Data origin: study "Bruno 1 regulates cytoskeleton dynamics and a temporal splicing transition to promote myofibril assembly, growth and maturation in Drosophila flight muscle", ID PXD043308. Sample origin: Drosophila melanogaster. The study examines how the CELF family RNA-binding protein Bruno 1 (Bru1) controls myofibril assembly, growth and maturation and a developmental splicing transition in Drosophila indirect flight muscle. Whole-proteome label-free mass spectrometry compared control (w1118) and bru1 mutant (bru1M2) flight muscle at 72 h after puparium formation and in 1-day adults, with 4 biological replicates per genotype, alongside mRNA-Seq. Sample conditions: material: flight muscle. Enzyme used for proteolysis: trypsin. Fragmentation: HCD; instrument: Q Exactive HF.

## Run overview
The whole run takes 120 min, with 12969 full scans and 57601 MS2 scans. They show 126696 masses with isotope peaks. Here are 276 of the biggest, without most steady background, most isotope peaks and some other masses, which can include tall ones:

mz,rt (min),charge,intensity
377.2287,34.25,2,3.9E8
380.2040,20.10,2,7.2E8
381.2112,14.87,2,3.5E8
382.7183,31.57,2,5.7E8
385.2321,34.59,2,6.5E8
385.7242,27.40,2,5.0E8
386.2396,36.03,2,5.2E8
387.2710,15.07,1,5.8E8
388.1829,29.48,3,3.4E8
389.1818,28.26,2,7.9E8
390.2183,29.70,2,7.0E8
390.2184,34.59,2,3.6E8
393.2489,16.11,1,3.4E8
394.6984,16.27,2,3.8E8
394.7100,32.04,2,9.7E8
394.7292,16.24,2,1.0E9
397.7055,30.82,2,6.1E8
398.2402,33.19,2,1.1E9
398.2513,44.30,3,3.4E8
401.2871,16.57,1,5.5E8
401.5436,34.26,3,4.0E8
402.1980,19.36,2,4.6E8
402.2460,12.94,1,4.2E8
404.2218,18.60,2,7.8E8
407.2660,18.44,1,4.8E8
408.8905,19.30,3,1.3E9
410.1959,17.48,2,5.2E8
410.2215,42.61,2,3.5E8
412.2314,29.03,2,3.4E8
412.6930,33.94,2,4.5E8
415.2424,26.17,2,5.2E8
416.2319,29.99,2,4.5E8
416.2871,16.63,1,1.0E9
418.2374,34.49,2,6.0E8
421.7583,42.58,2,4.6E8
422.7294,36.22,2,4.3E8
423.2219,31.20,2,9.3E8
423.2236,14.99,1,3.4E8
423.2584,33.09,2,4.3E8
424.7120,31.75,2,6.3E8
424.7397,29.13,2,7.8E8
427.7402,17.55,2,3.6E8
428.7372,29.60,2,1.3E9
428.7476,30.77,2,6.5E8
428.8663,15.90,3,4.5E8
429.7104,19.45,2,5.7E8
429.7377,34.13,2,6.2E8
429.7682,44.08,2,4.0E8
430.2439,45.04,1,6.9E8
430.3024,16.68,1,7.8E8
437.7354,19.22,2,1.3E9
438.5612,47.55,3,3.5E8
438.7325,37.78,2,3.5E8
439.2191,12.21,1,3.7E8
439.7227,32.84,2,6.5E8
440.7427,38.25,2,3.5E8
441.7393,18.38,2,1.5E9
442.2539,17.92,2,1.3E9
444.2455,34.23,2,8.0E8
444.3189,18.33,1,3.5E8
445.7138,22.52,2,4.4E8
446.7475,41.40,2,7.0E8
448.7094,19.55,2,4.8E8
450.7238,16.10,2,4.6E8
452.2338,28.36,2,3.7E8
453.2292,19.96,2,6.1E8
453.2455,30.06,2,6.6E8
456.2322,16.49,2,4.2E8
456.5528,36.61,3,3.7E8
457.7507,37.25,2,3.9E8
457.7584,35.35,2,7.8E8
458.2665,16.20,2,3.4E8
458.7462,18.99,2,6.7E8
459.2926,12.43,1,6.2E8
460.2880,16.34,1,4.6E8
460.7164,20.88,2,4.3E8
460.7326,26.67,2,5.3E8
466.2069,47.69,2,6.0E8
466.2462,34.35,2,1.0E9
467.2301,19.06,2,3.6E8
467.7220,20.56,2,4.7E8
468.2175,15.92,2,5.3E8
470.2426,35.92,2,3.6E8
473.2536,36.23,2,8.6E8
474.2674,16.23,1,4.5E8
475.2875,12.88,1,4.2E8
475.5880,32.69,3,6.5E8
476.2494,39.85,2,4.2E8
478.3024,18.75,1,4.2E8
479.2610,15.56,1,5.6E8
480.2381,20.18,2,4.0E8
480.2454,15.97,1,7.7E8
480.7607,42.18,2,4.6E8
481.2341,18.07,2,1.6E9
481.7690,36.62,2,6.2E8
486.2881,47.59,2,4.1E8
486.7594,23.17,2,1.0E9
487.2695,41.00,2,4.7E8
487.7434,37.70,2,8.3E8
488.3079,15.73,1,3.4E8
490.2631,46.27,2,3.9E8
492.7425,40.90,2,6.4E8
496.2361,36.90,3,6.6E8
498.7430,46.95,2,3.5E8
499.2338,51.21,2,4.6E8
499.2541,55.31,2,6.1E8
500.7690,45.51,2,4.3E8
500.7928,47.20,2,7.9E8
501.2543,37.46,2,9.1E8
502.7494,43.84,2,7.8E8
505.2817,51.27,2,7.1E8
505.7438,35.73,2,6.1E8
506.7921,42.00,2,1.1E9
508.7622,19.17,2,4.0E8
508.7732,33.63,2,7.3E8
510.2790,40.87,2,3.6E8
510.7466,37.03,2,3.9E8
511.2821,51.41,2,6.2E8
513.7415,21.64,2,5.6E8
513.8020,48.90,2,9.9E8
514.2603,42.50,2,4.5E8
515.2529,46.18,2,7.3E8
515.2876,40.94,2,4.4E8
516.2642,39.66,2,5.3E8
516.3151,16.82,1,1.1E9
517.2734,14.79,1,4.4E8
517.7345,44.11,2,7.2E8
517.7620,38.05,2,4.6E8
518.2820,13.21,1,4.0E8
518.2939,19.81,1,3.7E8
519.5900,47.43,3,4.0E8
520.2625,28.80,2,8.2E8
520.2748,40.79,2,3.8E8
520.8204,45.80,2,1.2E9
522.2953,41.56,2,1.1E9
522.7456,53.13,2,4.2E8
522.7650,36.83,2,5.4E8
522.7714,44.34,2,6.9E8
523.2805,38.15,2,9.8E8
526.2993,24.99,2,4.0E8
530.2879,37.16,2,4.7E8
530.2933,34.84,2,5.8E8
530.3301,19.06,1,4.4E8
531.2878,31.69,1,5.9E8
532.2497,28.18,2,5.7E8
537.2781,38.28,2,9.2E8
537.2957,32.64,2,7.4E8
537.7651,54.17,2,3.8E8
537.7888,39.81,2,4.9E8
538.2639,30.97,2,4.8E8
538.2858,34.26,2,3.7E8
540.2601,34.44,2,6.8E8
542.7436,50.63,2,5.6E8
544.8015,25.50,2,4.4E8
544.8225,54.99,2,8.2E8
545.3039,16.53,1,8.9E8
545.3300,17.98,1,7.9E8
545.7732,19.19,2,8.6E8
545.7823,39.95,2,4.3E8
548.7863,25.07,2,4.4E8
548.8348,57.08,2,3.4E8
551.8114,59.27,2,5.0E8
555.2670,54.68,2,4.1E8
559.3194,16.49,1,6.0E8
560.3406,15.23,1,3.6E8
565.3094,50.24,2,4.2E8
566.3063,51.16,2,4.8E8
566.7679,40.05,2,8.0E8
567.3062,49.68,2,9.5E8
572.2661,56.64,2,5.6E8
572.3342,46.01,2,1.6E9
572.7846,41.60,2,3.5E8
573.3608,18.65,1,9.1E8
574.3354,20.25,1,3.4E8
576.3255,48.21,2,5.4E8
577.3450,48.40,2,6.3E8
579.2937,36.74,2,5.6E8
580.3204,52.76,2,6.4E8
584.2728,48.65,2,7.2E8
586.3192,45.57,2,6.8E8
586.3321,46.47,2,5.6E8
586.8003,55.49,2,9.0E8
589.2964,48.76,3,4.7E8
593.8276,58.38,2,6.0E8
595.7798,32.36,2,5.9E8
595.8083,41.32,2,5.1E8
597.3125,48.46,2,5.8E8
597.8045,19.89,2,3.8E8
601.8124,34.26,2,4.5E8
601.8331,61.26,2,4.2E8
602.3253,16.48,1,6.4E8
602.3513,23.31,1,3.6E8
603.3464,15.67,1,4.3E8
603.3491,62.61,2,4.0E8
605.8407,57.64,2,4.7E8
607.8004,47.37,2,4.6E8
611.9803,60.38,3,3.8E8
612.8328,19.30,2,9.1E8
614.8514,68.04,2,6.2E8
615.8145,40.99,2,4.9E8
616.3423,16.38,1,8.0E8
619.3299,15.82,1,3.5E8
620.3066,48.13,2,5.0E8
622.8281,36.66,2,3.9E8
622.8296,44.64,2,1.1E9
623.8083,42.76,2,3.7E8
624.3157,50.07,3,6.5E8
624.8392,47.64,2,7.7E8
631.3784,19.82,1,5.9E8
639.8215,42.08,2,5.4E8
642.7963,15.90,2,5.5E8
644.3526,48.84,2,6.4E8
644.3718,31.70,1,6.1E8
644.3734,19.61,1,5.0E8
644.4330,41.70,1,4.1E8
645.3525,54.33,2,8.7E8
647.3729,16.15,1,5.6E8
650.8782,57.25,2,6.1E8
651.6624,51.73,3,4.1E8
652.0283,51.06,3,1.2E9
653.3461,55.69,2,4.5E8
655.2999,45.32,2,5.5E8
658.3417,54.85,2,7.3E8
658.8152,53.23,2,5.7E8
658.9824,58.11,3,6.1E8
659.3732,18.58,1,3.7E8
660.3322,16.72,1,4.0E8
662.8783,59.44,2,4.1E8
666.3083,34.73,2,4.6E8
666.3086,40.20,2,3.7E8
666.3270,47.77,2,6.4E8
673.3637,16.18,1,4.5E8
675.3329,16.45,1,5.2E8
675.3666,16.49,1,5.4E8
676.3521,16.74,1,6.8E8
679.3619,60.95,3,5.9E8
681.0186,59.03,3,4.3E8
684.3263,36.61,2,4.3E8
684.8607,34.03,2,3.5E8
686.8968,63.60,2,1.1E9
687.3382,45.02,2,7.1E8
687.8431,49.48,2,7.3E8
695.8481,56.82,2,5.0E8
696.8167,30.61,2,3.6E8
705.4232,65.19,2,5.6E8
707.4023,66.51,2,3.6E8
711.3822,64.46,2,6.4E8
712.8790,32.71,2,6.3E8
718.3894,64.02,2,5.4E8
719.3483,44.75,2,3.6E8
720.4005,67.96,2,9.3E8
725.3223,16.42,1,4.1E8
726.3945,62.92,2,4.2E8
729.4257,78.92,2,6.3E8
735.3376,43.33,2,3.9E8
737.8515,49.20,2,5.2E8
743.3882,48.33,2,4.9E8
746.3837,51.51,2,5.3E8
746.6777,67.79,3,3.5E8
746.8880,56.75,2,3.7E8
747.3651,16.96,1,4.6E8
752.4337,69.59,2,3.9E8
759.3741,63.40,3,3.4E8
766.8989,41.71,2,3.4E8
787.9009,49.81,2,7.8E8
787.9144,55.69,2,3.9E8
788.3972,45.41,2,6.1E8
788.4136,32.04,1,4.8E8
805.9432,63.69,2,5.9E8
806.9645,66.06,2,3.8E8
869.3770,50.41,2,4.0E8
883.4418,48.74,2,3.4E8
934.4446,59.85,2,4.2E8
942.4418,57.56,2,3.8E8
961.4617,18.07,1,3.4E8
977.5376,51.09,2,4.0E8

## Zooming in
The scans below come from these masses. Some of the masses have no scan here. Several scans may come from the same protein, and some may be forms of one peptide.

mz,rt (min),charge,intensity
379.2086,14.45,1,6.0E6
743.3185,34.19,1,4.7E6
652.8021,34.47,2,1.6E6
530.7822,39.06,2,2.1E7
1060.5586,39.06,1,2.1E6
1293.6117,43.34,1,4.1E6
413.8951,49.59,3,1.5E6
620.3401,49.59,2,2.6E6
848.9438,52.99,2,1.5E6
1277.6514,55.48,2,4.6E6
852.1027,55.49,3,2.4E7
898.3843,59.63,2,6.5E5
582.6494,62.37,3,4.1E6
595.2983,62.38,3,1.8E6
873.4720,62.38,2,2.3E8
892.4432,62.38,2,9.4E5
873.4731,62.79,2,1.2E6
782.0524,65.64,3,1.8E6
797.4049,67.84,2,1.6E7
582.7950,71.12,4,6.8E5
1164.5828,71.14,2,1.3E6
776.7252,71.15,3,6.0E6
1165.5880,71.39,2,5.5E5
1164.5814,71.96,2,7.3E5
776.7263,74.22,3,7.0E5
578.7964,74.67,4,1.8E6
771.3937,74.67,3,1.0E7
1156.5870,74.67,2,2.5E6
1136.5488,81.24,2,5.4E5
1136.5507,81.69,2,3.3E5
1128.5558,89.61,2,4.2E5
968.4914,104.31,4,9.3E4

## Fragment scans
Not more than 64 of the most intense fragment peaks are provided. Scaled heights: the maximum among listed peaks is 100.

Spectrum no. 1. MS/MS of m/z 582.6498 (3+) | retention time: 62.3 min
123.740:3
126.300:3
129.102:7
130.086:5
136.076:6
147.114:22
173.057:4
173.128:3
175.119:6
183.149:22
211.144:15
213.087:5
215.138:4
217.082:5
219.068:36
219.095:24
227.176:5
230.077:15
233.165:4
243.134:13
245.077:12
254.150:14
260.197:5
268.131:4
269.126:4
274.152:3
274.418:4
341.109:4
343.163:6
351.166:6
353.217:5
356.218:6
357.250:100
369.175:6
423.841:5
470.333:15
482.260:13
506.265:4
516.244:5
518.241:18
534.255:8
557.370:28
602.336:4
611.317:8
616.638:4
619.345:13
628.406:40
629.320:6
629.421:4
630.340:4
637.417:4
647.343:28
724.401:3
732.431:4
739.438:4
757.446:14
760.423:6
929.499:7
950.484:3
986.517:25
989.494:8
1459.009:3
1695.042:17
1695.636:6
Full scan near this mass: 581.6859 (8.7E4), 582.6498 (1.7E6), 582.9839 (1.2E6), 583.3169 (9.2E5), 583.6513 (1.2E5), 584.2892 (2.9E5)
Proposed peptide: LPSTTFIGGDEASLPLK
ID confidence: 0.99
Alternative assignments: none
Fragment annotation: y1-H2O+ at 129.102 | y1-NH3+ at 130.086 | y1+ at 147.114 | internal GD at 173.057 | a2+ at 183.149 | b2+ at 211.144 | internal DE-CO at 217.082 | internal GGD at 230.077 | internal DE at 245.077 | y2+ at 260.197 | internal IGGD at 343.163 | y3+ at 357.250 | y4+ at 470.333 | b5-H2O+ at 482.260 | internal PSTTF at 534.255 | y5+ at 557.370 | a6+ at 619.345 | y6+ at 628.406 | b6+ at 647.343 | a7+ at 732.431 | y7-H2O+ at 739.438 | y7+ at 757.446 | b7+ at 760.423 | y9+ at 929.499 | y10+ at 986.517 | b10+ at 989.494

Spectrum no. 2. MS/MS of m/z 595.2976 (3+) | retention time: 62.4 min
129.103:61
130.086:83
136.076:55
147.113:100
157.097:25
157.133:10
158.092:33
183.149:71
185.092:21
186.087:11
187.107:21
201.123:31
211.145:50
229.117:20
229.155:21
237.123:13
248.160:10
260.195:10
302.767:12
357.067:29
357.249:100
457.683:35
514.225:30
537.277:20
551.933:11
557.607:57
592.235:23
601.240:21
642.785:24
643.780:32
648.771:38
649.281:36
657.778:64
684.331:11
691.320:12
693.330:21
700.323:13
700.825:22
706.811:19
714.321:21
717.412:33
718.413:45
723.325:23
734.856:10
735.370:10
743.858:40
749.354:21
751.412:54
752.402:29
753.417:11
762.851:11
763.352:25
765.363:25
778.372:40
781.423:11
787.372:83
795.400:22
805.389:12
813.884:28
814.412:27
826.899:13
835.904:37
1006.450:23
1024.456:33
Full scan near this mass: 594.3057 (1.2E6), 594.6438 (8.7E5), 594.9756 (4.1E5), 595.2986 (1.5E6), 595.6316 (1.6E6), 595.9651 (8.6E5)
Compared with scan 1, this peptide measures about 37.94 Da heavier. Recurring here: scan 1's b2+, y1+, y2+ and y3+. Shifted by that mass: that scan's y7+ to 795.400, y10+ to 1024.456.
Proposed peptide: LPSTTFIGGDEASLPLK and a calcium ion in place of two protons (+37.947 Da), position not fixed by the fragments
ID confidence: 0.90
Alternative assignments: none
Fragment annotation: y1-H2O+ at 129.103 | y1-NH3+ at 130.086 | y1+ at 147.113 | a2+ at 183.149 | b2+ at 211.145 | y2+ at 260.195 | y3+ at 357.249 | y16+++ at 557.607 | y13-H2O++ at 684.331 | y13++ at 693.330 | y14-H2O++ at 734.856 | y14++ at 743.858 | y7-NH3+ at 778.372 | y15++ at 787.372 | y7+ at 795.400 | y16-H2O++ at 826.899 | y16++ at 835.904 | y10-H2O+ at 1006.450 | y10+ at 1024.456

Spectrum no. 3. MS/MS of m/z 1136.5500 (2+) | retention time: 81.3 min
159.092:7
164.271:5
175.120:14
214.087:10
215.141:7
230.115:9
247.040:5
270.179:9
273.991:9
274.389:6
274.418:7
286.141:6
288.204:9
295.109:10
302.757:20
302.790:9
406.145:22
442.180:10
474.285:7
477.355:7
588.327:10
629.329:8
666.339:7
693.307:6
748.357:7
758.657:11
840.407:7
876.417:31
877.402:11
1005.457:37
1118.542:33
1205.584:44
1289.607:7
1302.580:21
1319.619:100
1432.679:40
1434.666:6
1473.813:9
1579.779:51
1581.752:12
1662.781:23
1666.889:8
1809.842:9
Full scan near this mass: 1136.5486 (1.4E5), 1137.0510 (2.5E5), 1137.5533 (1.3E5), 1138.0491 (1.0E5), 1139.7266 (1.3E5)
Proposed peptide: IGVEFM(ox)FINSLEQC(cam)NWIR
ID confidence: 0.99
Alternative assignments: none
Fragment annotation: imm. W at 159.092 | y1+ at 175.120 | b3+ at 270.179 | internal GVE at 286.141 | y2+ at 288.204 | internal FM(ox) at 295.109 | internal FM(ox)F at 442.180 | y3+ at 474.285 | y4+ at 588.327 | b6-CH4SO+ at 629.329 | y5+ at 748.357 | b7+ at 840.407 | y6+ at 876.417 | y7+ at 1005.457 | y8+ at 1118.542 | y9+ at 1205.584 | y10-NH3+ at 1302.580 | y10+ at 1319.619 | y12+ at 1579.779

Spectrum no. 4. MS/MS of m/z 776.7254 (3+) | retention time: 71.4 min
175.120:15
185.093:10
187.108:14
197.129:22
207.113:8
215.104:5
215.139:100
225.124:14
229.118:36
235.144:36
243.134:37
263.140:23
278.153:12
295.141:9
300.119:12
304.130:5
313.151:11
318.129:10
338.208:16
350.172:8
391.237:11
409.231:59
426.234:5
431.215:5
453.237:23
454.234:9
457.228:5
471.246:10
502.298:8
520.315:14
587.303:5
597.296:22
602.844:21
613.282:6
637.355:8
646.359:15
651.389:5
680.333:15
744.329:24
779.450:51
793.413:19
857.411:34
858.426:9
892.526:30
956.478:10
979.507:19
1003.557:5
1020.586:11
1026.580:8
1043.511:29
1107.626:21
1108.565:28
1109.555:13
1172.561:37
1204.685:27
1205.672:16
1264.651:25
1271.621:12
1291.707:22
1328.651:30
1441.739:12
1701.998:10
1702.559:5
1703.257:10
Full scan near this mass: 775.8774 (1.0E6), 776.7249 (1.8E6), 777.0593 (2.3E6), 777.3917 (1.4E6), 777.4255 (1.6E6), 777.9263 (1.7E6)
Proposed peptide: EIIDVSTELGVESVIM(ox)GMPHR
ID confidence: 0.80
Alternative assignments: EIIDVSTELGVESVIMGM(ox)PHR [0.20]
The fragments leave the site open.
Fragment annotation for the leading candidate: y1+ at 175.120 | internal VS at 187.108 | internal DV at 215.104 | a2+ at 215.139 | b2-H2O+ at 225.124 | internal ID at 229.118 | b2+ at 243.134 | internal STE-H2O at 300.119 | internal STE at 318.129 | b3-H2O+ at 338.208 | y3+ at 409.231 | internal STEL at 431.215 | b4-H2O+ at 453.237 | b4+ at 471.246 | y5+ at 597.296 | y6-CH4SO+ at 680.333 | y6+ at 744.329 | y7-CH4SO+ at 793.413 | y7+ at 857.411 | y8+ at 956.478 | y9+ at 1043.511 | y10-CH4SO+ at 1108.565 | y10+ at 1172.561 | y12-CH4SO+ at 1264.651 | y11+ at 1271.621 | y12+ at 1328.651 | y13+ at 1441.739
Apparently also in the isolation window: VYSPSQIGAFILMK/2 at m/z 777.43, with b2+ at 263.140 | y2+ at 278.153 | b3+ at 350.172 | y3+ at 391.237 | y5+ at 651.389 | y7+ at 779.450 | y9+ at 1020.586 | y10+ at 1107.626 | y12+ at 1291.707

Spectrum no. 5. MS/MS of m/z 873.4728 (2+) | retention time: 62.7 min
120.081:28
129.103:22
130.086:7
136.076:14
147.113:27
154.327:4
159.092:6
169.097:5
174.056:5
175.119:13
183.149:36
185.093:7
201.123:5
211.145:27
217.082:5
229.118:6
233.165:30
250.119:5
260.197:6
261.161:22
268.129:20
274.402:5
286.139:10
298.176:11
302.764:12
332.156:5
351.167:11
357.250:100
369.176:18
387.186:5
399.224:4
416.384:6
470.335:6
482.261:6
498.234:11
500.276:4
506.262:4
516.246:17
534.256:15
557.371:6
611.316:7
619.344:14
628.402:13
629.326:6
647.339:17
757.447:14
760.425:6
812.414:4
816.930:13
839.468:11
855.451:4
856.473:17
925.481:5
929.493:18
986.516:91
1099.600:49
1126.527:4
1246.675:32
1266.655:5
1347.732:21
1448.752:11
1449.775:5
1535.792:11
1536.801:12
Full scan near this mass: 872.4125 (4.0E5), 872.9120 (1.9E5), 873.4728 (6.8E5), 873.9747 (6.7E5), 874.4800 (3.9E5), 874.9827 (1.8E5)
The same neutral mass as scan 1, in a different charge state and at about the same time. Shared peaks include that scan's y2+, y3+, y4+, y5+, y6+, y7+, y9+ and y10+.
Proposed peptide: LPSTTFIGGDEASLPLK
ID confidence: 0.99
Alternative assignments: none
Fragment annotation: imm. F at 120.081 | y1-H2O+ at 129.103 | y1-NH3+ at 130.086 | y1+ at 147.113 | a2+ at 183.149 | internal PS at 185.093 | internal SL at 201.123 | b2+ at 211.145 | internal FI-CO at 233.165 | y2+ at 260.197 | internal FI at 261.161 | internal PST-H2O at 268.129 | internal PST at 286.139 | b3+ at 298.176 | y3+ at 357.250 | internal PSTT at 387.186 | b4+ at 399.224 | y4+ at 470.335 | b5-H2O+ at 482.261 | b5+ at 500.276 | internal PSTTF at 534.256 | y5+ at 557.371 | a6+ at 619.344 | y6+ at 628.402 | b6-H2O+ at 629.326 | b6+ at 647.339 | y7+ at 757.447 | b7+ at 760.425 | y16++ at 816.930 | y8-NH3+ at 855.451 | y9+ at 929.493 | y10+ at 986.516 | y11+ at 1099.600 | y12+ at 1246.675 | y13+ at 1347.732 | y14+ at 1448.752 | y15+ at 1535.792 | y15+ isotope at 1536.801

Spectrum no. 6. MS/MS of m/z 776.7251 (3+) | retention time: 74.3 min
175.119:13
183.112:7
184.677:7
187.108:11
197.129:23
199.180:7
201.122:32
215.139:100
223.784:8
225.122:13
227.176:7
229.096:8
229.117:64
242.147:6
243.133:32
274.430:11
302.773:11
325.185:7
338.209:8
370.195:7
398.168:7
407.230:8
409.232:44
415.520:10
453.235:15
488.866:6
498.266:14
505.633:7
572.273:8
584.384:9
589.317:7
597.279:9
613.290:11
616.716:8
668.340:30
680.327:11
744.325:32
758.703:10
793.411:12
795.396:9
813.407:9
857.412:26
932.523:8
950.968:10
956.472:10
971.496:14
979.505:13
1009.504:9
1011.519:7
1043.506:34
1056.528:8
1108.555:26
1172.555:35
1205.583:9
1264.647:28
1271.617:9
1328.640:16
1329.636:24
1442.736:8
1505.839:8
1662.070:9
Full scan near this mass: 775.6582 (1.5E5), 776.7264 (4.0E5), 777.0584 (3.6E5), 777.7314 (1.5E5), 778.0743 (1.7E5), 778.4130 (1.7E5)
Proposed peptide: EIIDVSTELGVESVIMGM(ox)PHR
ID confidence: 0.95
Alternative assignments: EIIDVSTELGVESVIM(ox)GMPHR [0.05]
The fragments leave the site open.
Fragment annotation for the leading candidate: y1+ at 175.119 | internal VS at 187.108 | internal II-CO at 199.180 | internal ID-CO at 201.122 | a2+ at 215.139 | b2-H2O+ at 225.122 | internal II at 227.176 | internal ID at 229.117 | b2+ at 243.133 | b3-H2O+ at 338.209 | y3+ at 409.232 | b4-H2O+ at 453.235 | y5+ at 613.290 | y6-CH4SO+ at 680.327 | y6+ at 744.325 | y7-CH4SO+ at 793.411 | y7+ at 857.412 | y8+ at 956.472 | y9-CH4SO+ at 979.505 | y9+ at 1043.506 | y10-CH4SO+ at 1108.555 | y10+ at 1172.555 | y12-CH4SO+ at 1264.647 | y11+ at 1271.617 | y12+ at 1328.640 | y12+ isotope at 1329.636

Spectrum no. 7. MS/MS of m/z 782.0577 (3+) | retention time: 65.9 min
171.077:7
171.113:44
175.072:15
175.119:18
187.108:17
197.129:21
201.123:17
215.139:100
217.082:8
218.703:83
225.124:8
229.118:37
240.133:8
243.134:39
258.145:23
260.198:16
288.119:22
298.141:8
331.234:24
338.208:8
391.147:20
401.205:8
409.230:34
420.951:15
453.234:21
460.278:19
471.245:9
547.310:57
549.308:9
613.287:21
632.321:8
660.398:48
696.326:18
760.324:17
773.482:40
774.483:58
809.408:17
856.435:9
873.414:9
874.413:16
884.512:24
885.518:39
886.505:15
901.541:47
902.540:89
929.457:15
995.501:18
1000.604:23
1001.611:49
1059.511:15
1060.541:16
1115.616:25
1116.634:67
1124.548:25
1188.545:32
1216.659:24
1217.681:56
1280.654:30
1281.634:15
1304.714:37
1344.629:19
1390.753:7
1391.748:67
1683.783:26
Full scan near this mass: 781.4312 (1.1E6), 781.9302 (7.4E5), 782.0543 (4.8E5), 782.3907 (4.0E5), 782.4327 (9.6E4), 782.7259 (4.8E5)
Against scan 6, the neutral mass is about 16.00 Da heavier. Recurring here: scan 6's b2+, y1+, y3+ and y5+. Shifted by that mass: that scan's y6+ to 760.324, y7+ to 873.414, y9+ to 1059.511, y10+ to 1188.545, y12+ to 1344.629.
Proposed peptide: EIIDVSTELGVESVIM(ox)GM(ox)PHR
ID confidence: 0.99
Alternative assignments: none
Fragment annotation: y1+ at 175.119 | a2+ at 215.139 | b2-H2O+ at 225.124 | b2+ at 243.134 | b3-H2O+ at 338.208 | y3+ at 409.230 | b4-H2O+ at 453.234 | b4+ at 471.245 | y5+ at 613.287 | y6-CH4SO+ at 696.326 | y6+ at 760.324 | y7-CH4SO+ at 809.408 | y7+ at 873.414 | y9+ at 1059.511 | y10-CH4SO+ at 1124.548 | y10+ at 1188.545 | y12+ at 1344.629
Apparently also in the isolation window: GISSTDVQLLSEALK/2 at m/z 780.93, with b2+ at 171.113 | b3+ at 258.145 | y2+ at 260.198 | y3+ at 331.234 | y4+ at 460.278 | y5+ at 547.310 | y8+ at 901.541 | y9+ at 1000.604

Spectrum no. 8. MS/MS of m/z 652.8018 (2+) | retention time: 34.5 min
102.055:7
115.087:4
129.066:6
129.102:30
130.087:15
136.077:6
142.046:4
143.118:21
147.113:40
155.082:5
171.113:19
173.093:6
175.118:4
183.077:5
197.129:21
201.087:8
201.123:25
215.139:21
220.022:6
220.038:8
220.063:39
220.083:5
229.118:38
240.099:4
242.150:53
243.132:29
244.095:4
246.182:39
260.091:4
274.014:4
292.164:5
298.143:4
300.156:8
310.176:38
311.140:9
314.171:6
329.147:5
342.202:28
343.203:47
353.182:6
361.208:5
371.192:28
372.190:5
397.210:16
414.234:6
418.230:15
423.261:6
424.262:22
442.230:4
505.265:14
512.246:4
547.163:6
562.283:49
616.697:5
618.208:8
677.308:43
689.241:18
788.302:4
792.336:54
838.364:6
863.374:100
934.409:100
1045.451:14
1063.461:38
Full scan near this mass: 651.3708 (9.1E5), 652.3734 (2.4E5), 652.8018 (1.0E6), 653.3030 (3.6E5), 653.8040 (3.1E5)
Proposed peptide: AGLEAADDGSGDVK
ID confidence: 0.99
Alternative assignments: none
Fragment annotation: imm. E at 102.055 | b2+ at 129.066 | y1-H2O+ at 129.102 | y1-NH3+ at 130.087 | internal GL-CO at 143.118 | y1+ at 147.113 | internal GL at 171.113 | internal EA-CO at 173.093 | internal EA-H2O at 183.077 | internal EA at 201.087 | internal LE-CO at 215.139 | b3+ at 242.150 | internal LE at 243.132 | y2+ at 246.182 | internal GLE at 300.156 | internal LEA at 314.171 | b4-H2O+ at 353.182 | y3+ at 361.208 | b4+ at 371.192 | a5+ at 414.234 | y4+ at 418.230 | b5+ at 442.230 | y5+ at 505.265 | y6+ at 562.283 | y7+ at 677.308 | y8+ at 792.336 | y9+ at 863.374 | y10+ at 934.409 | y11-H2O+ at 1045.451 | y11+ at 1063.461

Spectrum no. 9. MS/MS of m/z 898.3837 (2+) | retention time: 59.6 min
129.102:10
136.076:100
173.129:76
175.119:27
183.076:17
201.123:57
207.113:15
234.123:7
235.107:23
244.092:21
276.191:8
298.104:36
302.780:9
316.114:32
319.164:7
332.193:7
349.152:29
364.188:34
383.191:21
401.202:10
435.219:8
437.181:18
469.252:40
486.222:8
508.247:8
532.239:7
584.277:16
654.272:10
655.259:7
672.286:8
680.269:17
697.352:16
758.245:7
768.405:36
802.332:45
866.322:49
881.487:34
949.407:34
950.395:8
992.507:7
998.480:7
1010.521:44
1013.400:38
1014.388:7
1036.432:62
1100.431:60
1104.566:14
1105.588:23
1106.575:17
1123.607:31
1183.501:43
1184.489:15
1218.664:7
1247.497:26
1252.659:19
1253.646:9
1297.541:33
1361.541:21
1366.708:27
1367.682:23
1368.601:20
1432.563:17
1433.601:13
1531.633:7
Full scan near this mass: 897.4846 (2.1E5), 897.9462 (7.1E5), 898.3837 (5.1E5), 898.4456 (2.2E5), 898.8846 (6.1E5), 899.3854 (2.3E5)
Proposed peptide: SIYANFSFGEQDM(ox)DR
ID confidence: 0.99
Alternative assignments: none
Fragment annotation: imm. Y at 136.076 | a2+ at 173.129 | y1+ at 175.119 | b2+ at 201.123 | internal YAN at 349.152 | b3+ at 364.188 | b4+ at 435.219 | y3+ at 437.181 | b5-NH3+ at 532.239 | y5+ at 680.269 | y7-CH4SO+ at 802.332 | y7+ at 866.322 | y8+ at 1013.400 | y9-CH4SO+ at 1036.432 | y9+ at 1100.431 | y10-CH4SO+ at 1183.501 | y10+ at 1247.497 | y11-CH4SO+ at 1297.541 | y11+ at 1361.541 | y12+ at 1432.563

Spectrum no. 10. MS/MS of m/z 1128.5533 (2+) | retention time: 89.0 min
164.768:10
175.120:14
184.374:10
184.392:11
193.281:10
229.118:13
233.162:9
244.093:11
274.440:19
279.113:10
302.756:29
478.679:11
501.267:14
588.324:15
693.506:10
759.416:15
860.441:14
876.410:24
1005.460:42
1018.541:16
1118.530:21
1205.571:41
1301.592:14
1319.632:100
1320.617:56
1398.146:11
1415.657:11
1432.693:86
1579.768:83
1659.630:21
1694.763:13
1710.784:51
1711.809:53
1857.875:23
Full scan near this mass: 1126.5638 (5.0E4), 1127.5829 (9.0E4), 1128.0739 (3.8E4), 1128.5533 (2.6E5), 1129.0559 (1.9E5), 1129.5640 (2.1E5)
Compared with scan 3, the neutral mass is about 15.99 Da lighter. Recurring here: scan 3's y1+, y4+, y6+, y7+, y8+, y9+, y10+ and y12+.
Proposed peptide: IGVEFMFINSLEQC(cam)NWIR
ID confidence: 0.99
Alternative assignments: none
Fragment annotation: y1+ at 175.120 | internal VE at 229.118 | internal FM at 279.113 | y4+ at 588.324 | y6+ at 876.410 | y7+ at 1005.460 | y8+ at 1118.530 | y9+ at 1205.571 | y10-H2O+ at 1301.592 | y10+ at 1319.632 | y11-NH3+ at 1415.657 | y11+ at 1432.693 | y12+ at 1579.768 | y13+ at 1710.784 | y14+ at 1857.875

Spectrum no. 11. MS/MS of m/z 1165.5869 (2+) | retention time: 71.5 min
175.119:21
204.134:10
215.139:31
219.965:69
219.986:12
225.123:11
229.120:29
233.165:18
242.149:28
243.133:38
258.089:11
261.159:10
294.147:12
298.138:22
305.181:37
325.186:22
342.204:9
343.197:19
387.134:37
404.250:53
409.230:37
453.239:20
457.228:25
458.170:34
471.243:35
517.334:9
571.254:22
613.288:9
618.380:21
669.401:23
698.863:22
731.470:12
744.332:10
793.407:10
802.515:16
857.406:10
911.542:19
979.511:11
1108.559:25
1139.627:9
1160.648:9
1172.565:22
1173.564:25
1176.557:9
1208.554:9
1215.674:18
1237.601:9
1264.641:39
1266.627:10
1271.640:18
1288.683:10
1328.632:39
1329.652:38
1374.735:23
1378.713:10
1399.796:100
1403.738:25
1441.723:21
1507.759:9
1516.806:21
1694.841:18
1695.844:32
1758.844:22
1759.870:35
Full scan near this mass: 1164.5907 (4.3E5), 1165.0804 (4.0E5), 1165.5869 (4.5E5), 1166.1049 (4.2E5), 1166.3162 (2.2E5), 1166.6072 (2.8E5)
Proposed peptide: EIIDVSTELGVESVIMGM(ox)PHR via the M+2 peak
ID confidence: 0.85
Alternative assignments: EIIDVSTELGVESVIM(ox)GMPHR via the M+2 peak [0.15]
The fragments leave the site open.
Fragment annotation for the leading candidate: y1+ at 175.119 | a2+ at 215.139 | b2-H2O+ at 225.123 | b2+ at 243.133 | internal IID at 342.204 | y3+ at 409.230 | b4-H2O+ at 453.239 | b4+ at 471.243 | y5+ at 613.288 | y6+ at 744.332 | y7-CH4SO+ at 793.407 | y7+ at 857.406 | y9-CH4SO+ at 979.511 | y10-CH4SO+ at 1108.559 | y10+ at 1172.565 | y10+ isotope at 1173.564 | y12-CH4SO+ at 1264.641 | y11+ at 1271.640 | y12+ at 1328.632 | y13+ at 1441.723 | y16-CH4SO+ at 1694.841 | y16-CH4SO+ isotope at 1695.844 | y16+ at 1758.844

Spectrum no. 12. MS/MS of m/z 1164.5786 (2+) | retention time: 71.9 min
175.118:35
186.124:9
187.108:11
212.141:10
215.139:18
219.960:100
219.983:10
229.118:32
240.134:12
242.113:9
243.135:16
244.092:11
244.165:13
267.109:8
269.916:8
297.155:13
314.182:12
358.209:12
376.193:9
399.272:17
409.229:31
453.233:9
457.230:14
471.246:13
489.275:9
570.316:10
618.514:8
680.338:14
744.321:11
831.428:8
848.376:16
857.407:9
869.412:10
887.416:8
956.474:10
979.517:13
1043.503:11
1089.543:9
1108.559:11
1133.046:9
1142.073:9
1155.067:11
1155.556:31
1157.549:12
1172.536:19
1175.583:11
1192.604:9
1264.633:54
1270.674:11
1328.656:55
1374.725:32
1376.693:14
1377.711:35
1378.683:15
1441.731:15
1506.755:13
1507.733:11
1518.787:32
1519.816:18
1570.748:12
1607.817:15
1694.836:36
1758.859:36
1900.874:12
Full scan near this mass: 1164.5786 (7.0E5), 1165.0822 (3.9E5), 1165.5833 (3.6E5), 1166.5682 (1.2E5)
The same neutral mass as scan 6, in a different charge state, but 2 min earlier. A modification may sit on another residue here, which would move the fragments between the two sites. Recurring here: that scan's y1+, y3+, y6+, y7+, y8+, y9+, y10+ and y12+.
Proposed peptide: EIIDVSTELGVESVIM(ox)GMPHR
ID confidence: 0.55
Alternative assignments: EIIDVSTELGVESVIMGM(ox)PHR [0.45]
The fragments leave the site open.
Fragment annotation for the leading candidate: y1+ at 175.118 | a2+ at 215.139 | b2+ at 243.135 | y3+ at 409.229 | b4-H2O+ at 453.233 | b4+ at 471.246 | b5+ at 570.316 | y6+ at 744.321 | y7+ at 857.407 | b8-H2O+ at 869.412 | y8+ at 956.474 | y9-CH4SO+ at 979.517 | y9+ at 1043.503 | y10-CH4SO+ at 1108.559 | parent-H2O++ at 1155.556 | y10+ at 1172.536 | y12+ at 1328.656 | y13+ at 1441.731 | y14+ at 1570.748 | y15-CH4SO+ at 1607.817 | y16+ at 1758.859

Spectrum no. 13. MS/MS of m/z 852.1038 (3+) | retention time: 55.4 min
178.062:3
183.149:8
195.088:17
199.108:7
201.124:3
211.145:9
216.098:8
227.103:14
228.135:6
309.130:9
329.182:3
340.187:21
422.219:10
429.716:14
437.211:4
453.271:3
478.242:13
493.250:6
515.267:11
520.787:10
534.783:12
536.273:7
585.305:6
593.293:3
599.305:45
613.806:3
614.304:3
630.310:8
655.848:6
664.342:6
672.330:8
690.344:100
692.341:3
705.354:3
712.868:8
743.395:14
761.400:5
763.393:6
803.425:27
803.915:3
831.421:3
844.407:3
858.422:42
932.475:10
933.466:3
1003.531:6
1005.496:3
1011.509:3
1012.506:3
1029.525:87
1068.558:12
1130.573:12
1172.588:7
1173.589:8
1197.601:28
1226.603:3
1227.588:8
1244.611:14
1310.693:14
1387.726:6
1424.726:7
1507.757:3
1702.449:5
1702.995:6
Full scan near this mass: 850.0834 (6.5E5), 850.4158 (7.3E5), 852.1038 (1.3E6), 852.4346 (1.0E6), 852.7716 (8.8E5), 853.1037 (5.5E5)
Proposed peptide: GHNIAHLDPLEINTPELPGNSSTK
ID confidence: 0.99
Alternative assignments: none
Fragment annotation: internal PL-CO at 183.149 | b2+ at 195.088 | internal TP at 199.108 | internal PL at 211.145 | internal NT at 216.098 | internal PE at 227.103 | internal NI at 228.135 | b3+ at 309.130 | internal INT at 329.182 | internal PLE at 340.187 | b4+ at 422.219 | b8++ at 429.716 | internal PLEI at 453.271 | b9++ at 478.242 | b5+ at 493.250 | y10++ at 515.267 | b10++ at 534.783 | y5+ at 536.273 | y6+ at 593.293 | b11++ at 599.305 | y12-H2O++ at 613.806 | y12-NH3++ at 614.304 | b6+ at 630.310 | b12++ at 655.848 | y7-H2O+ at 672.330 | y7+ at 690.344 | b13++ at 712.868 | b7+ at 743.395 | b14++ at 763.393 | y8+ at 803.425 | b8+ at 858.422 | y9+ at 932.475 | y10-H2O+ at 1011.509 | y10-NH3+ at 1012.506 | y10+ at 1029.525 | b10+ at 1068.558 | y11+ at 1130.573 | b11+ at 1197.601 | y12-H2O+ at 1226.603 | y12-NH3+ at 1227.588 | y12+ at 1244.611 | b12+ at 1310.693 | b13+ at 1424.726 | b14-H2O+ at 1507.757

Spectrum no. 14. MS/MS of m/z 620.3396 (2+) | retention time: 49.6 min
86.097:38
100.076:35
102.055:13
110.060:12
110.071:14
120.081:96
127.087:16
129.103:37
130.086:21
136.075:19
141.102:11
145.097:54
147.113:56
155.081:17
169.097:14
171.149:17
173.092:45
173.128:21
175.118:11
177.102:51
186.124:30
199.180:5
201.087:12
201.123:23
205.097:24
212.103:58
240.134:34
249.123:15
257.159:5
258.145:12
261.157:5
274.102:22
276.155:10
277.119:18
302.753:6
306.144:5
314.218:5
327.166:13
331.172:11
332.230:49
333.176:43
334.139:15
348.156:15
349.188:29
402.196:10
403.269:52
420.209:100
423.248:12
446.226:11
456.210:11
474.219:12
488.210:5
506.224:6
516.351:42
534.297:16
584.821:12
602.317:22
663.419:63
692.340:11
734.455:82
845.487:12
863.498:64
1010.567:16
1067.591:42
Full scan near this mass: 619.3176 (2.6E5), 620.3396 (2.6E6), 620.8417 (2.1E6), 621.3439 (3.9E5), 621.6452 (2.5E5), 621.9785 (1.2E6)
Proposed peptide: ATGFEAFLAK(cam)K
ID confidence: 0.90
Alternative assignments: none
Fragment annotation: imm. L/I at 86.097 | imm. E at 102.055 | imm. F at 120.081 | y1-H2O+ at 129.103 | y1-NH3+ at 130.086 | a2+ at 145.097 | y1+ at 147.113 | b2-H2O+ at 155.081 | b2+ at 173.092 | internal GF-CO at 177.102 | internal EA at 201.087 | internal GF at 205.097 | b3-H2O+ at 212.103 | internal FE-CO at 249.123 | internal AK(cam) at 257.159 | internal FE at 277.119 | internal TGF at 306.144 | y2-H2O+ at 314.218 | y2+ at 332.230 | internal GFE at 334.139 | internal FEA at 348.156 | y3+ at 403.269 | y7-H2O++ at 423.248 | b5-H2O+ at 488.210 | b5+ at 506.224 | y4+ at 516.351 | y9++ at 534.297 | y10++ at 584.821 | y5+ at 663.419 | y6+ at 734.455 | y7-H2O+ at 845.487 | y7+ at 863.498 | y8+ at 1010.567 | y9+ at 1067.591

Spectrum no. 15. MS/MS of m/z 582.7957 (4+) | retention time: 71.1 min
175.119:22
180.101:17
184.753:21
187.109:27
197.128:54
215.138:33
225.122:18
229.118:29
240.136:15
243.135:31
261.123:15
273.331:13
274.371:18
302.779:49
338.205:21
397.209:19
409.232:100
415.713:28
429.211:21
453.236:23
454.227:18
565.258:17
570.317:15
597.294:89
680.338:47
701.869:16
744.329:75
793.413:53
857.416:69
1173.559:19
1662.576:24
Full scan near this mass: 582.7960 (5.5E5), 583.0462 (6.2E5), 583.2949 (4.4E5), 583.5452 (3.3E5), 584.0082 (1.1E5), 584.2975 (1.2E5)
The same neutral mass as scan 6, at another charge, but 3 min earlier. A modification may sit on another residue here, which would move the fragments between the two sites. Shared peaks include that scan's b2+, y1+, y3+, y6+ and y7+.
Proposed peptide: EIIDVSTELGVESVIM(ox)GMPHR
ID confidence: 0.85
Alternative assignments: none
Fragment annotation: y1+ at 175.119 | internal VS at 187.109 | a2+ at 215.138 | b2-H2O+ at 225.122 | internal ID at 229.118 | b2+ at 243.135 | b3-H2O+ at 338.205 | y7-CH4SO++ at 397.209 | y3+ at 409.232 | y7++ at 429.211 | b4-H2O+ at 453.236 | b5+ at 570.317 | y5+ at 597.294 | y6+ at 744.329 | y7-CH4SO+ at 793.413 | y7+ at 857.416

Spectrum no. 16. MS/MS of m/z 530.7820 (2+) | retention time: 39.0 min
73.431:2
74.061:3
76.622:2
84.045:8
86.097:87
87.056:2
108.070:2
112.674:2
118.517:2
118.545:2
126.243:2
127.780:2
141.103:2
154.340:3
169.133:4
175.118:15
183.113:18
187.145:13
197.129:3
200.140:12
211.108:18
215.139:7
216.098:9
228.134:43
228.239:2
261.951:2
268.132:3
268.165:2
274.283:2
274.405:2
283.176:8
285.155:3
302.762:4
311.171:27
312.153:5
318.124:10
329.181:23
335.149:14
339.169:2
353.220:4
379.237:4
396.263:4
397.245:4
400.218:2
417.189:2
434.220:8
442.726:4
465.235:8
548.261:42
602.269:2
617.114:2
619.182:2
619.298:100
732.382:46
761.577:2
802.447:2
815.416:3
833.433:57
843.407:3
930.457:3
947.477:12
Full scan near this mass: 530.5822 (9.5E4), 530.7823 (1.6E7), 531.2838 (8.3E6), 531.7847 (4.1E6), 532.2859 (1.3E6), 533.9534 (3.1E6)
Proposed peptide: LNTLANVC(cam)R
ID confidence: 0.99
Alternative assignments: none
Fragment annotation: imm. T at 74.061 | imm. L/I at 86.097 | imm. N at 87.056 | y1+ at 175.118 | internal TL-CO at 187.145 | internal TL-H2O at 197.129 | a2+ at 200.140 | b2-NH3+ at 211.108 | internal TL at 215.139 | internal NT at 216.098 | b2+ at 228.134 | internal ANV at 285.155 | b3-H2O+ at 311.171 | b3-NH3+ at 312.153 | y2-NH3+ at 318.124 | b3+ at 329.181 | y2+ at 335.149 | internal NTLA at 400.218 | y3-NH3+ at 417.189 | y3+ at 434.220 | y8-H2O++ at 465.235 | y4+ at 548.261 | y5-NH3+ at 602.269 | y5+ at 619.298 | y6+ at 732.382 | y7-H2O+ at 815.416 | y7+ at 833.433 | y8-NH3+ at 930.457 | y8+ at 947.477

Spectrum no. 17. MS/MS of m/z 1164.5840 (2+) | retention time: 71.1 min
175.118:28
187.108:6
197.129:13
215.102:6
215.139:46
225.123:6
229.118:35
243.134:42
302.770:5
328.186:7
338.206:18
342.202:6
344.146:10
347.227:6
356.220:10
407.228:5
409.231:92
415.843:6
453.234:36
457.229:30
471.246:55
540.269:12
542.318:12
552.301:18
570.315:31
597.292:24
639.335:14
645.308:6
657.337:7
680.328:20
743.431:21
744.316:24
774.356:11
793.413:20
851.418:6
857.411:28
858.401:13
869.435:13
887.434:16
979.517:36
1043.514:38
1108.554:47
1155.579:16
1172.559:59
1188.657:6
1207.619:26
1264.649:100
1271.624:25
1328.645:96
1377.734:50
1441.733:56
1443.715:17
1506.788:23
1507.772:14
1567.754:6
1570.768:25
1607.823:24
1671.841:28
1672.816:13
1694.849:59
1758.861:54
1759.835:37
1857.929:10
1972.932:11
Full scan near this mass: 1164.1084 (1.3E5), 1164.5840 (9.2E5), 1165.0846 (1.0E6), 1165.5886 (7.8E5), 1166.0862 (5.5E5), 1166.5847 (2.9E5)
The same neutral mass as scan 6, in a different charge state, but 3 min earlier. A modification may sit on another residue here, which would move the fragments between the two sites. The peaks in common include that scan's b2+, y1+, y3+, y7+, y9+, y10+, y11+ and y12+.
Proposed peptide: EIIDVSTELGVESVIM(ox)GMPHR
ID confidence: 0.99
Alternative assignments: none
Fragment annotation: y1+ at 175.118 | internal VS at 187.108 | internal DV at 215.102 | a2+ at 215.139 | b2-H2O+ at 225.123 | internal ID at 229.118 | b2+ at 243.134 | internal IDV at 328.186 | b3-H2O+ at 338.206 | internal IID at 342.202 | b3+ at 356.220 | y3+ at 409.231 | b4-H2O+ at 453.234 | b4+ at 471.246 | y4+ at 540.269 | a5+ at 542.318 | b5-H2O+ at 552.301 | b5+ at 570.315 | y5+ at 597.292 | b6-H2O+ at 639.335 | b6+ at 657.337 | y6-CH4SO+ at 680.328 | y7-CH4SO+ at 793.413 | y7+ at 857.411 | b8-H2O+ at 869.435 | b8+ at 887.434 | y9-CH4SO+ at 979.517 | y9+ at 1043.514 | y10-CH4SO+ at 1108.554 | parent-H2O++ at 1155.579 | y10+ at 1172.559 | y11-CH4SO+ at 1207.619 | y12-CH4SO+ at 1264.649 | y11+ at 1271.624 | y12+ at 1328.645 | y13-CH4SO+ at 1377.734 | y13+ at 1441.733 | y14+ at 1570.768 | y15-CH4SO+ at 1607.823 | y15+ at 1671.841 | y16-CH4SO+ at 1694.849 | y16+ at 1758.861 | y17+ at 1857.929 | y18+ at 1972.932

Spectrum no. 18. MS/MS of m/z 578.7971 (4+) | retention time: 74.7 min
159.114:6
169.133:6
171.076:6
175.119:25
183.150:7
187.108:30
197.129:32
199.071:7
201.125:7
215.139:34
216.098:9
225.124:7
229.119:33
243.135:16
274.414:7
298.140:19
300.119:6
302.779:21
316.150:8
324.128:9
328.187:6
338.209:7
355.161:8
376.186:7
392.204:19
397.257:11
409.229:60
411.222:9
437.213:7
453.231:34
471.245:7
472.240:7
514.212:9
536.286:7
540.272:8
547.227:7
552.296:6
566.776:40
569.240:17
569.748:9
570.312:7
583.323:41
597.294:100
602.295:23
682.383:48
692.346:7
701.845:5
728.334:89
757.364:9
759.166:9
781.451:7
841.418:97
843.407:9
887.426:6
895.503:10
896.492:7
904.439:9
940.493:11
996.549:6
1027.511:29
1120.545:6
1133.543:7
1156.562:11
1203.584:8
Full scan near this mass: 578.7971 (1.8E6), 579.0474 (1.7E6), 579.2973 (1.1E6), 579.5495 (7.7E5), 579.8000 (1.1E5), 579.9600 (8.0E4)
Compared with scan 17, this peptide measures about 15.99 Da lighter. Recurring here: scan 17's b2+, b4+, b5+, b8+, y1+, y3+, y4+ and y5+. Moved by the same mass: that scan's y7+ to 841.418, y9+ to 1027.511, y10+ to 1156.562.
Proposed peptide: EIIDVSTELGVESVIMGMPHR
ID confidence: 0.99
Alternative assignments: none
Fragment annotation: internal VS-CO at 159.114 | y1+ at 175.119 | internal VS at 187.108 | internal ID-CO at 201.125 | a2+ at 215.139 | b2-H2O+ at 225.124 | internal ID at 229.119 | b2+ at 243.135 | internal VES-H2O at 298.140 | internal VES at 316.150 | internal IDV at 328.187 | b3-H2O+ at 338.209 | y3-NH3+ at 392.204 | y3+ at 409.229 | b4-H2O+ at 453.231 | b4+ at 471.245 | y4+ at 540.272 | b5-H2O+ at 552.296 | b5+ at 570.312 | y5+ at 597.294 | y6+ at 728.334 | y7+ at 841.418 | b8+ at 887.426 | y8+ at 940.493 | y9+ at 1027.511 | y10+ at 1156.562

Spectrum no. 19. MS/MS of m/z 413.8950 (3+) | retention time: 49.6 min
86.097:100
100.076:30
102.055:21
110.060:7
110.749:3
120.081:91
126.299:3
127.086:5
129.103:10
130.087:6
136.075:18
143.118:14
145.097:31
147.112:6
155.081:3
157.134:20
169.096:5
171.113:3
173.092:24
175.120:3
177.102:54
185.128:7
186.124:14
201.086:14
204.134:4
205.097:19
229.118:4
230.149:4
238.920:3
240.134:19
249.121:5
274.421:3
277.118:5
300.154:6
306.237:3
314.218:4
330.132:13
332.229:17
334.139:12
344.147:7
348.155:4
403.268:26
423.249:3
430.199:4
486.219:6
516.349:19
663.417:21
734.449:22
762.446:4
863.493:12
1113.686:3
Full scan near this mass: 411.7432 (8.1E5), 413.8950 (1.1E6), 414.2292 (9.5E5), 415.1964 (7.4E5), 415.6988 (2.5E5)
The same neutral mass as scan 14, in a different charge state and at about the same time. Shared peaks include that scan's b2+, y1+, y2+, y3+, y4+, y5+, y6+ and y7+.
Proposed peptide: ATGFEAFLAK(cam)K
ID confidence: 0.75
Alternative assignments: none
Fragment annotation: imm. L/I at 86.097 | imm. E at 102.055 | imm. F at 120.081 | y1-H2O+ at 129.103 | y1-NH3+ at 130.087 | a2+ at 145.097 | y1+ at 147.112 | b2-H2O+ at 155.081 | internal LA-CO at 157.134 | b2+ at 173.092 | internal GF-CO at 177.102 | internal LA at 185.128 | internal EA at 201.086 | internal GF at 205.097 | internal FE-CO at 249.121 | internal FE at 277.118 | y2-H2O+ at 314.218 | y2+ at 332.229 | internal GFE at 334.139 | internal FEA at 348.155 | y3+ at 403.268 | y7-H2O++ at 423.249 | y4+ at 516.349 | y5+ at 663.417 | y6+ at 734.449 | y7+ at 863.493

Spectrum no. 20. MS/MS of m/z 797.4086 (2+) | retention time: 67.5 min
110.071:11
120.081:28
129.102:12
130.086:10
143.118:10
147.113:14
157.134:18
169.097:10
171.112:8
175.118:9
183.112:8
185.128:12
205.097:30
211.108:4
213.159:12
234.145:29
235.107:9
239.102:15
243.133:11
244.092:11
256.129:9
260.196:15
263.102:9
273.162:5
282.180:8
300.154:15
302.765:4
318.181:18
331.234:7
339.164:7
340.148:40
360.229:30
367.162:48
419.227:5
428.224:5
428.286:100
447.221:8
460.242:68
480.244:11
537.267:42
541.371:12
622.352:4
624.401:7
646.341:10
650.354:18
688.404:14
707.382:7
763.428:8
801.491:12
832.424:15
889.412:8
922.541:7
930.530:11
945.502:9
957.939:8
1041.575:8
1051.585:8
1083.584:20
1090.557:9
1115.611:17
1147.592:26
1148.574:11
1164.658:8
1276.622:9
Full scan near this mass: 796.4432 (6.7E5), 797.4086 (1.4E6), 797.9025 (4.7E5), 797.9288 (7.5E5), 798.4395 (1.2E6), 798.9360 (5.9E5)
Proposed peptide: FGLEGC(cam)EIM(ox)IPALK
ID confidence: 0.99
Alternative assignments: none
Fragment annotation: imm. F at 120.081 | y1-H2O+ at 129.102 | y1-NH3+ at 130.086 | y1+ at 147.113 | b2+ at 205.097 | y2+ at 260.196 | internal IPA at 282.180 | internal GLE at 300.154 | b3+ at 318.181 | y3+ at 331.234 | a4+ at 419.227 | y4+ at 428.286 | b4+ at 447.221 | y9-NH3++ at 537.267 | y5+ at 541.371 | y6+ at 688.404 | y7+ at 801.491 | y8+ at 930.530 | y10-CH4SO+ at 1083.584 | y9+ at 1090.557 | y10+ at 1147.592 | y11+ at 1276.622

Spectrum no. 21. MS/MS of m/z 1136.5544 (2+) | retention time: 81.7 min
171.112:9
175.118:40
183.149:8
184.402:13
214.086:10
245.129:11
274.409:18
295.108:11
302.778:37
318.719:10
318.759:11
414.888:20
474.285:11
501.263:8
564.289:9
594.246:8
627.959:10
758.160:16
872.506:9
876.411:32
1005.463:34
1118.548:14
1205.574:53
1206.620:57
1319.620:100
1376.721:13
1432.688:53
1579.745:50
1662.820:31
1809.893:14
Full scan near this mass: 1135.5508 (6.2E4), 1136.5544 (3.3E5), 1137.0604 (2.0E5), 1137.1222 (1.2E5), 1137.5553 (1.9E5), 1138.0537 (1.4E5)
The same precursor as scan 3 and at about the same time. The peaks in common include that scan's y1+, y3+, y6+, y7+, y8+, y9+, y10+ and y12+.
Proposed peptide: IGVEFM(ox)FINSLEQC(cam)NWIR
ID confidence: 0.99
Alternative assignments: none
Fragment annotation: b2+ at 171.112 | y1+ at 175.118 | internal FM(ox) at 295.108 | y3+ at 474.285 | y6+ at 876.411 | y7+ at 1005.463 | y8+ at 1118.548 | y9+ at 1205.574 | y10+ at 1319.620 | y11+ at 1432.688 | y12+ at 1579.745

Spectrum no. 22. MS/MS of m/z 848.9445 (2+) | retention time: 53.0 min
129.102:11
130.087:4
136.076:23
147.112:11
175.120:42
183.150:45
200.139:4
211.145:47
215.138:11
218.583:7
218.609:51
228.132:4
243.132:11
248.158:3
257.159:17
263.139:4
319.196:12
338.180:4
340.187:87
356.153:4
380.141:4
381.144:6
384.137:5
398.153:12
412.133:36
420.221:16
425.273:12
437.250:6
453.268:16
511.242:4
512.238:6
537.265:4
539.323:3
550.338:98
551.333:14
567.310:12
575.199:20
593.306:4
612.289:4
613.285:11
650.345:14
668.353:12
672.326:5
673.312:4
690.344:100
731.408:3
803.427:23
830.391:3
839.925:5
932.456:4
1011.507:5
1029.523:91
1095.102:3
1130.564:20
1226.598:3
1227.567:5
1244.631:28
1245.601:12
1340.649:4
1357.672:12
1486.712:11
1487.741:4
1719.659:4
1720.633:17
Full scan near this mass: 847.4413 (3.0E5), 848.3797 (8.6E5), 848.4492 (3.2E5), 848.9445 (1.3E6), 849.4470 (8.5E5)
Compared with scan 13, this peptide measures about 857.42 Da lighter. The peaks in common include scan 13's y7+, y8+, y9+, y10+, y11+ and y12+. Moved by the same mass: scan 13's b10+ to 211.145 (b2+ here), b11+ to 340.187 (b3+ here), b12+ to 453.268 (b4+ here), b13+ to 567.310 (b5+ here).
Proposed peptide: PLEINTPELPGNSSTK
ID confidence: 0.99
Alternative assignments: none
Fragment annotation: y1-H2O+ at 129.102 | y1-NH3+ at 130.087 | y1+ at 147.112 | a2+ at 183.150 | internal IN-CO at 200.139 | b2+ at 211.145 | internal LE-CO at 215.138 | internal IN at 228.132 | internal LE at 243.132 | y2+ at 248.158 | b3+ at 340.187 | internal PGNS at 356.153 | a4+ at 425.273 | b4+ at 453.268 | b5+ at 567.310 | b6-H2O+ at 650.345 | b6+ at 668.353 | y7-H2O+ at 672.326 | y7-NH3+ at 673.312 | y7+ at 690.344 | y8+ at 803.427 | parent-H2O++ at 839.925 | y9+ at 932.456 | y10-H2O+ at 1011.507 | y10+ at 1029.523 | y11+ at 1130.564 | y12-H2O+ at 1226.598 | y12-NH3+ at 1227.567 | y12+ at 1244.631 | y13-NH3+ at 1340.649 | y13+ at 1357.672 | y14+ at 1486.712

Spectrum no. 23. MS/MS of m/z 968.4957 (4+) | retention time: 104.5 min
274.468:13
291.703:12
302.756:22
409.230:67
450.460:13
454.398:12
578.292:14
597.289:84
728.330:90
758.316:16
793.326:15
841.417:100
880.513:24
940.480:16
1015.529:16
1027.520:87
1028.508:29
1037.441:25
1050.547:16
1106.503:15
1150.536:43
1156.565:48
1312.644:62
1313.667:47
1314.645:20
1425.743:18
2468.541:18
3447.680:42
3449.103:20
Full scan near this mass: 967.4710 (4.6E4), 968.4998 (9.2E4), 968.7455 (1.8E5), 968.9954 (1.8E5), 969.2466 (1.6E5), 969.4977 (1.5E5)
Against scan 18, this peptide measures about 1558.79 Da heavier. Recurring here: that scan's y3+, y5+, y6+, y7+, y8+, y9+ and y10+.
Proposed peptide: FGLEGC(cam)EIMIPALKEIIDVSTELGVESVIMGMPHR
ID confidence: 0.90
Alternative assignments: none
Fragment annotation: y3+ at 409.230 | y5+ at 597.289 | y6+ at 728.330 | b7+ at 793.326 | y7+ at 841.417 | y8+ at 940.480 | b18++ at 1015.529 | y9+ at 1027.520 | b9+ at 1037.441 | b10+ at 1150.536 | y10+ at 1156.565 | y12+ at 1312.644 | y13+ at 1425.743

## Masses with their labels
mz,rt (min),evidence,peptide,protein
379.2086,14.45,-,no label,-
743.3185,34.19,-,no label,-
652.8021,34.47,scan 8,AGLEAADDGSGDVK,Ogdh1
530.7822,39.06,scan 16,LNTLANVC(cam)R,Ogdh1
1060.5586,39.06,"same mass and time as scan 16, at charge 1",LNTLANVC(cam)R,Ogdh1
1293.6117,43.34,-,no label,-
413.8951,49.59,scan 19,ATGFEAFLAK(cam)K (uncertain),"Ogdh1, if the peptide is right"
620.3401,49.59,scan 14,ATGFEAFLAK(cam)K,Ogdh1
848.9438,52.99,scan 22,PLEINTPELPGNSSTK,Ogdh1
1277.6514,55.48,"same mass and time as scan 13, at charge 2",GHNIAHLDPLEINTPELPGNSSTK,Ogdh1
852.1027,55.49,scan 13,GHNIAHLDPLEINTPELPGNSSTK,Ogdh1
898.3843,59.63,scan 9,SIYANFSFGEQDM(ox)DR,Ogdh1
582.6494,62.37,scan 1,LPSTTFIGGDEASLPLK,Ogdh1
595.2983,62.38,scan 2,LPSTTFIGGDEASLPLK + a calcium ion in place of two protons (+37.947 Da) (site open),Ogdh1
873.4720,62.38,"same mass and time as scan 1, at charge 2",LPSTTFIGGDEASLPLK,Ogdh1
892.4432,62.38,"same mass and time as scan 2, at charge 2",LPSTTFIGGDEASLPLK with a calcium ion in place of two protons (+37.947 Da) (unlocalised),Ogdh1
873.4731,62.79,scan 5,LPSTTFIGGDEASLPLK,Ogdh1
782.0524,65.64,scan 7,EIIDVSTELGVESVIM(ox)GM(ox)PHR,Ogdh1
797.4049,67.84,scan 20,FGLEGC(cam)EIM(ox)IPALK,Ogdh1
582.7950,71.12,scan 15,EIIDVSTELGVESVIM(ox)GMPHR,Ogdh1
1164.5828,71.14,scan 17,EIIDVSTELGVESVIM(ox)GMPHR,Ogdh1
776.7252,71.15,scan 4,EIIDVSTELGVESVIM(ox)GMPHR (site uncertain),Ogdh1
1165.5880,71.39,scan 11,EIIDVSTELGVESVIMGM(ox)PHR via the M+2 peak (site uncertain),Ogdh1
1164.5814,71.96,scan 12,EIIDVSTELGVESVIM(ox)GMPHR (site uncertain),Ogdh1
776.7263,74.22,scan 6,EIIDVSTELGVESVIMGM(ox)PHR (site uncertain),Ogdh1
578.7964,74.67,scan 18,EIIDVSTELGVESVIMGMPHR,Ogdh1
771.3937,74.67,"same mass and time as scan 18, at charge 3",EIIDVSTELGVESVIMGMPHR,Ogdh1
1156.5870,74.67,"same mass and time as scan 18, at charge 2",EIIDVSTELGVESVIMGMPHR,Ogdh1
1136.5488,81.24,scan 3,IGVEFM(ox)FINSLEQC(cam)NWIR,Ogdh1
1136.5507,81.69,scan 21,IGVEFM(ox)FINSLEQC(cam)NWIR,Ogdh1
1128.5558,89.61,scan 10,IGVEFMFINSLEQC(cam)NWIR,Ogdh1
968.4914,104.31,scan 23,FGLEGC(cam)EIMIPALKEIIDVSTELGVESVIMGMPHR,Ogdh1

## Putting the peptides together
- Scans 1, 2, 3, 4, 5, 6, 7, 8, 9, 10, 11, 12, 13, 14, 15, 16, 17, 18, 20, 21, 22 and 23: 11 peptides of 2-oxoglutarate dehydrogenase, mitochondrial (Ogdh1, A8JNU6). These scans cover residues 141-179, 183-199, 213-230, 256-266, 273-307, 310-318 and 329-342 of its 1105 residues. Scan 19 may belong here too.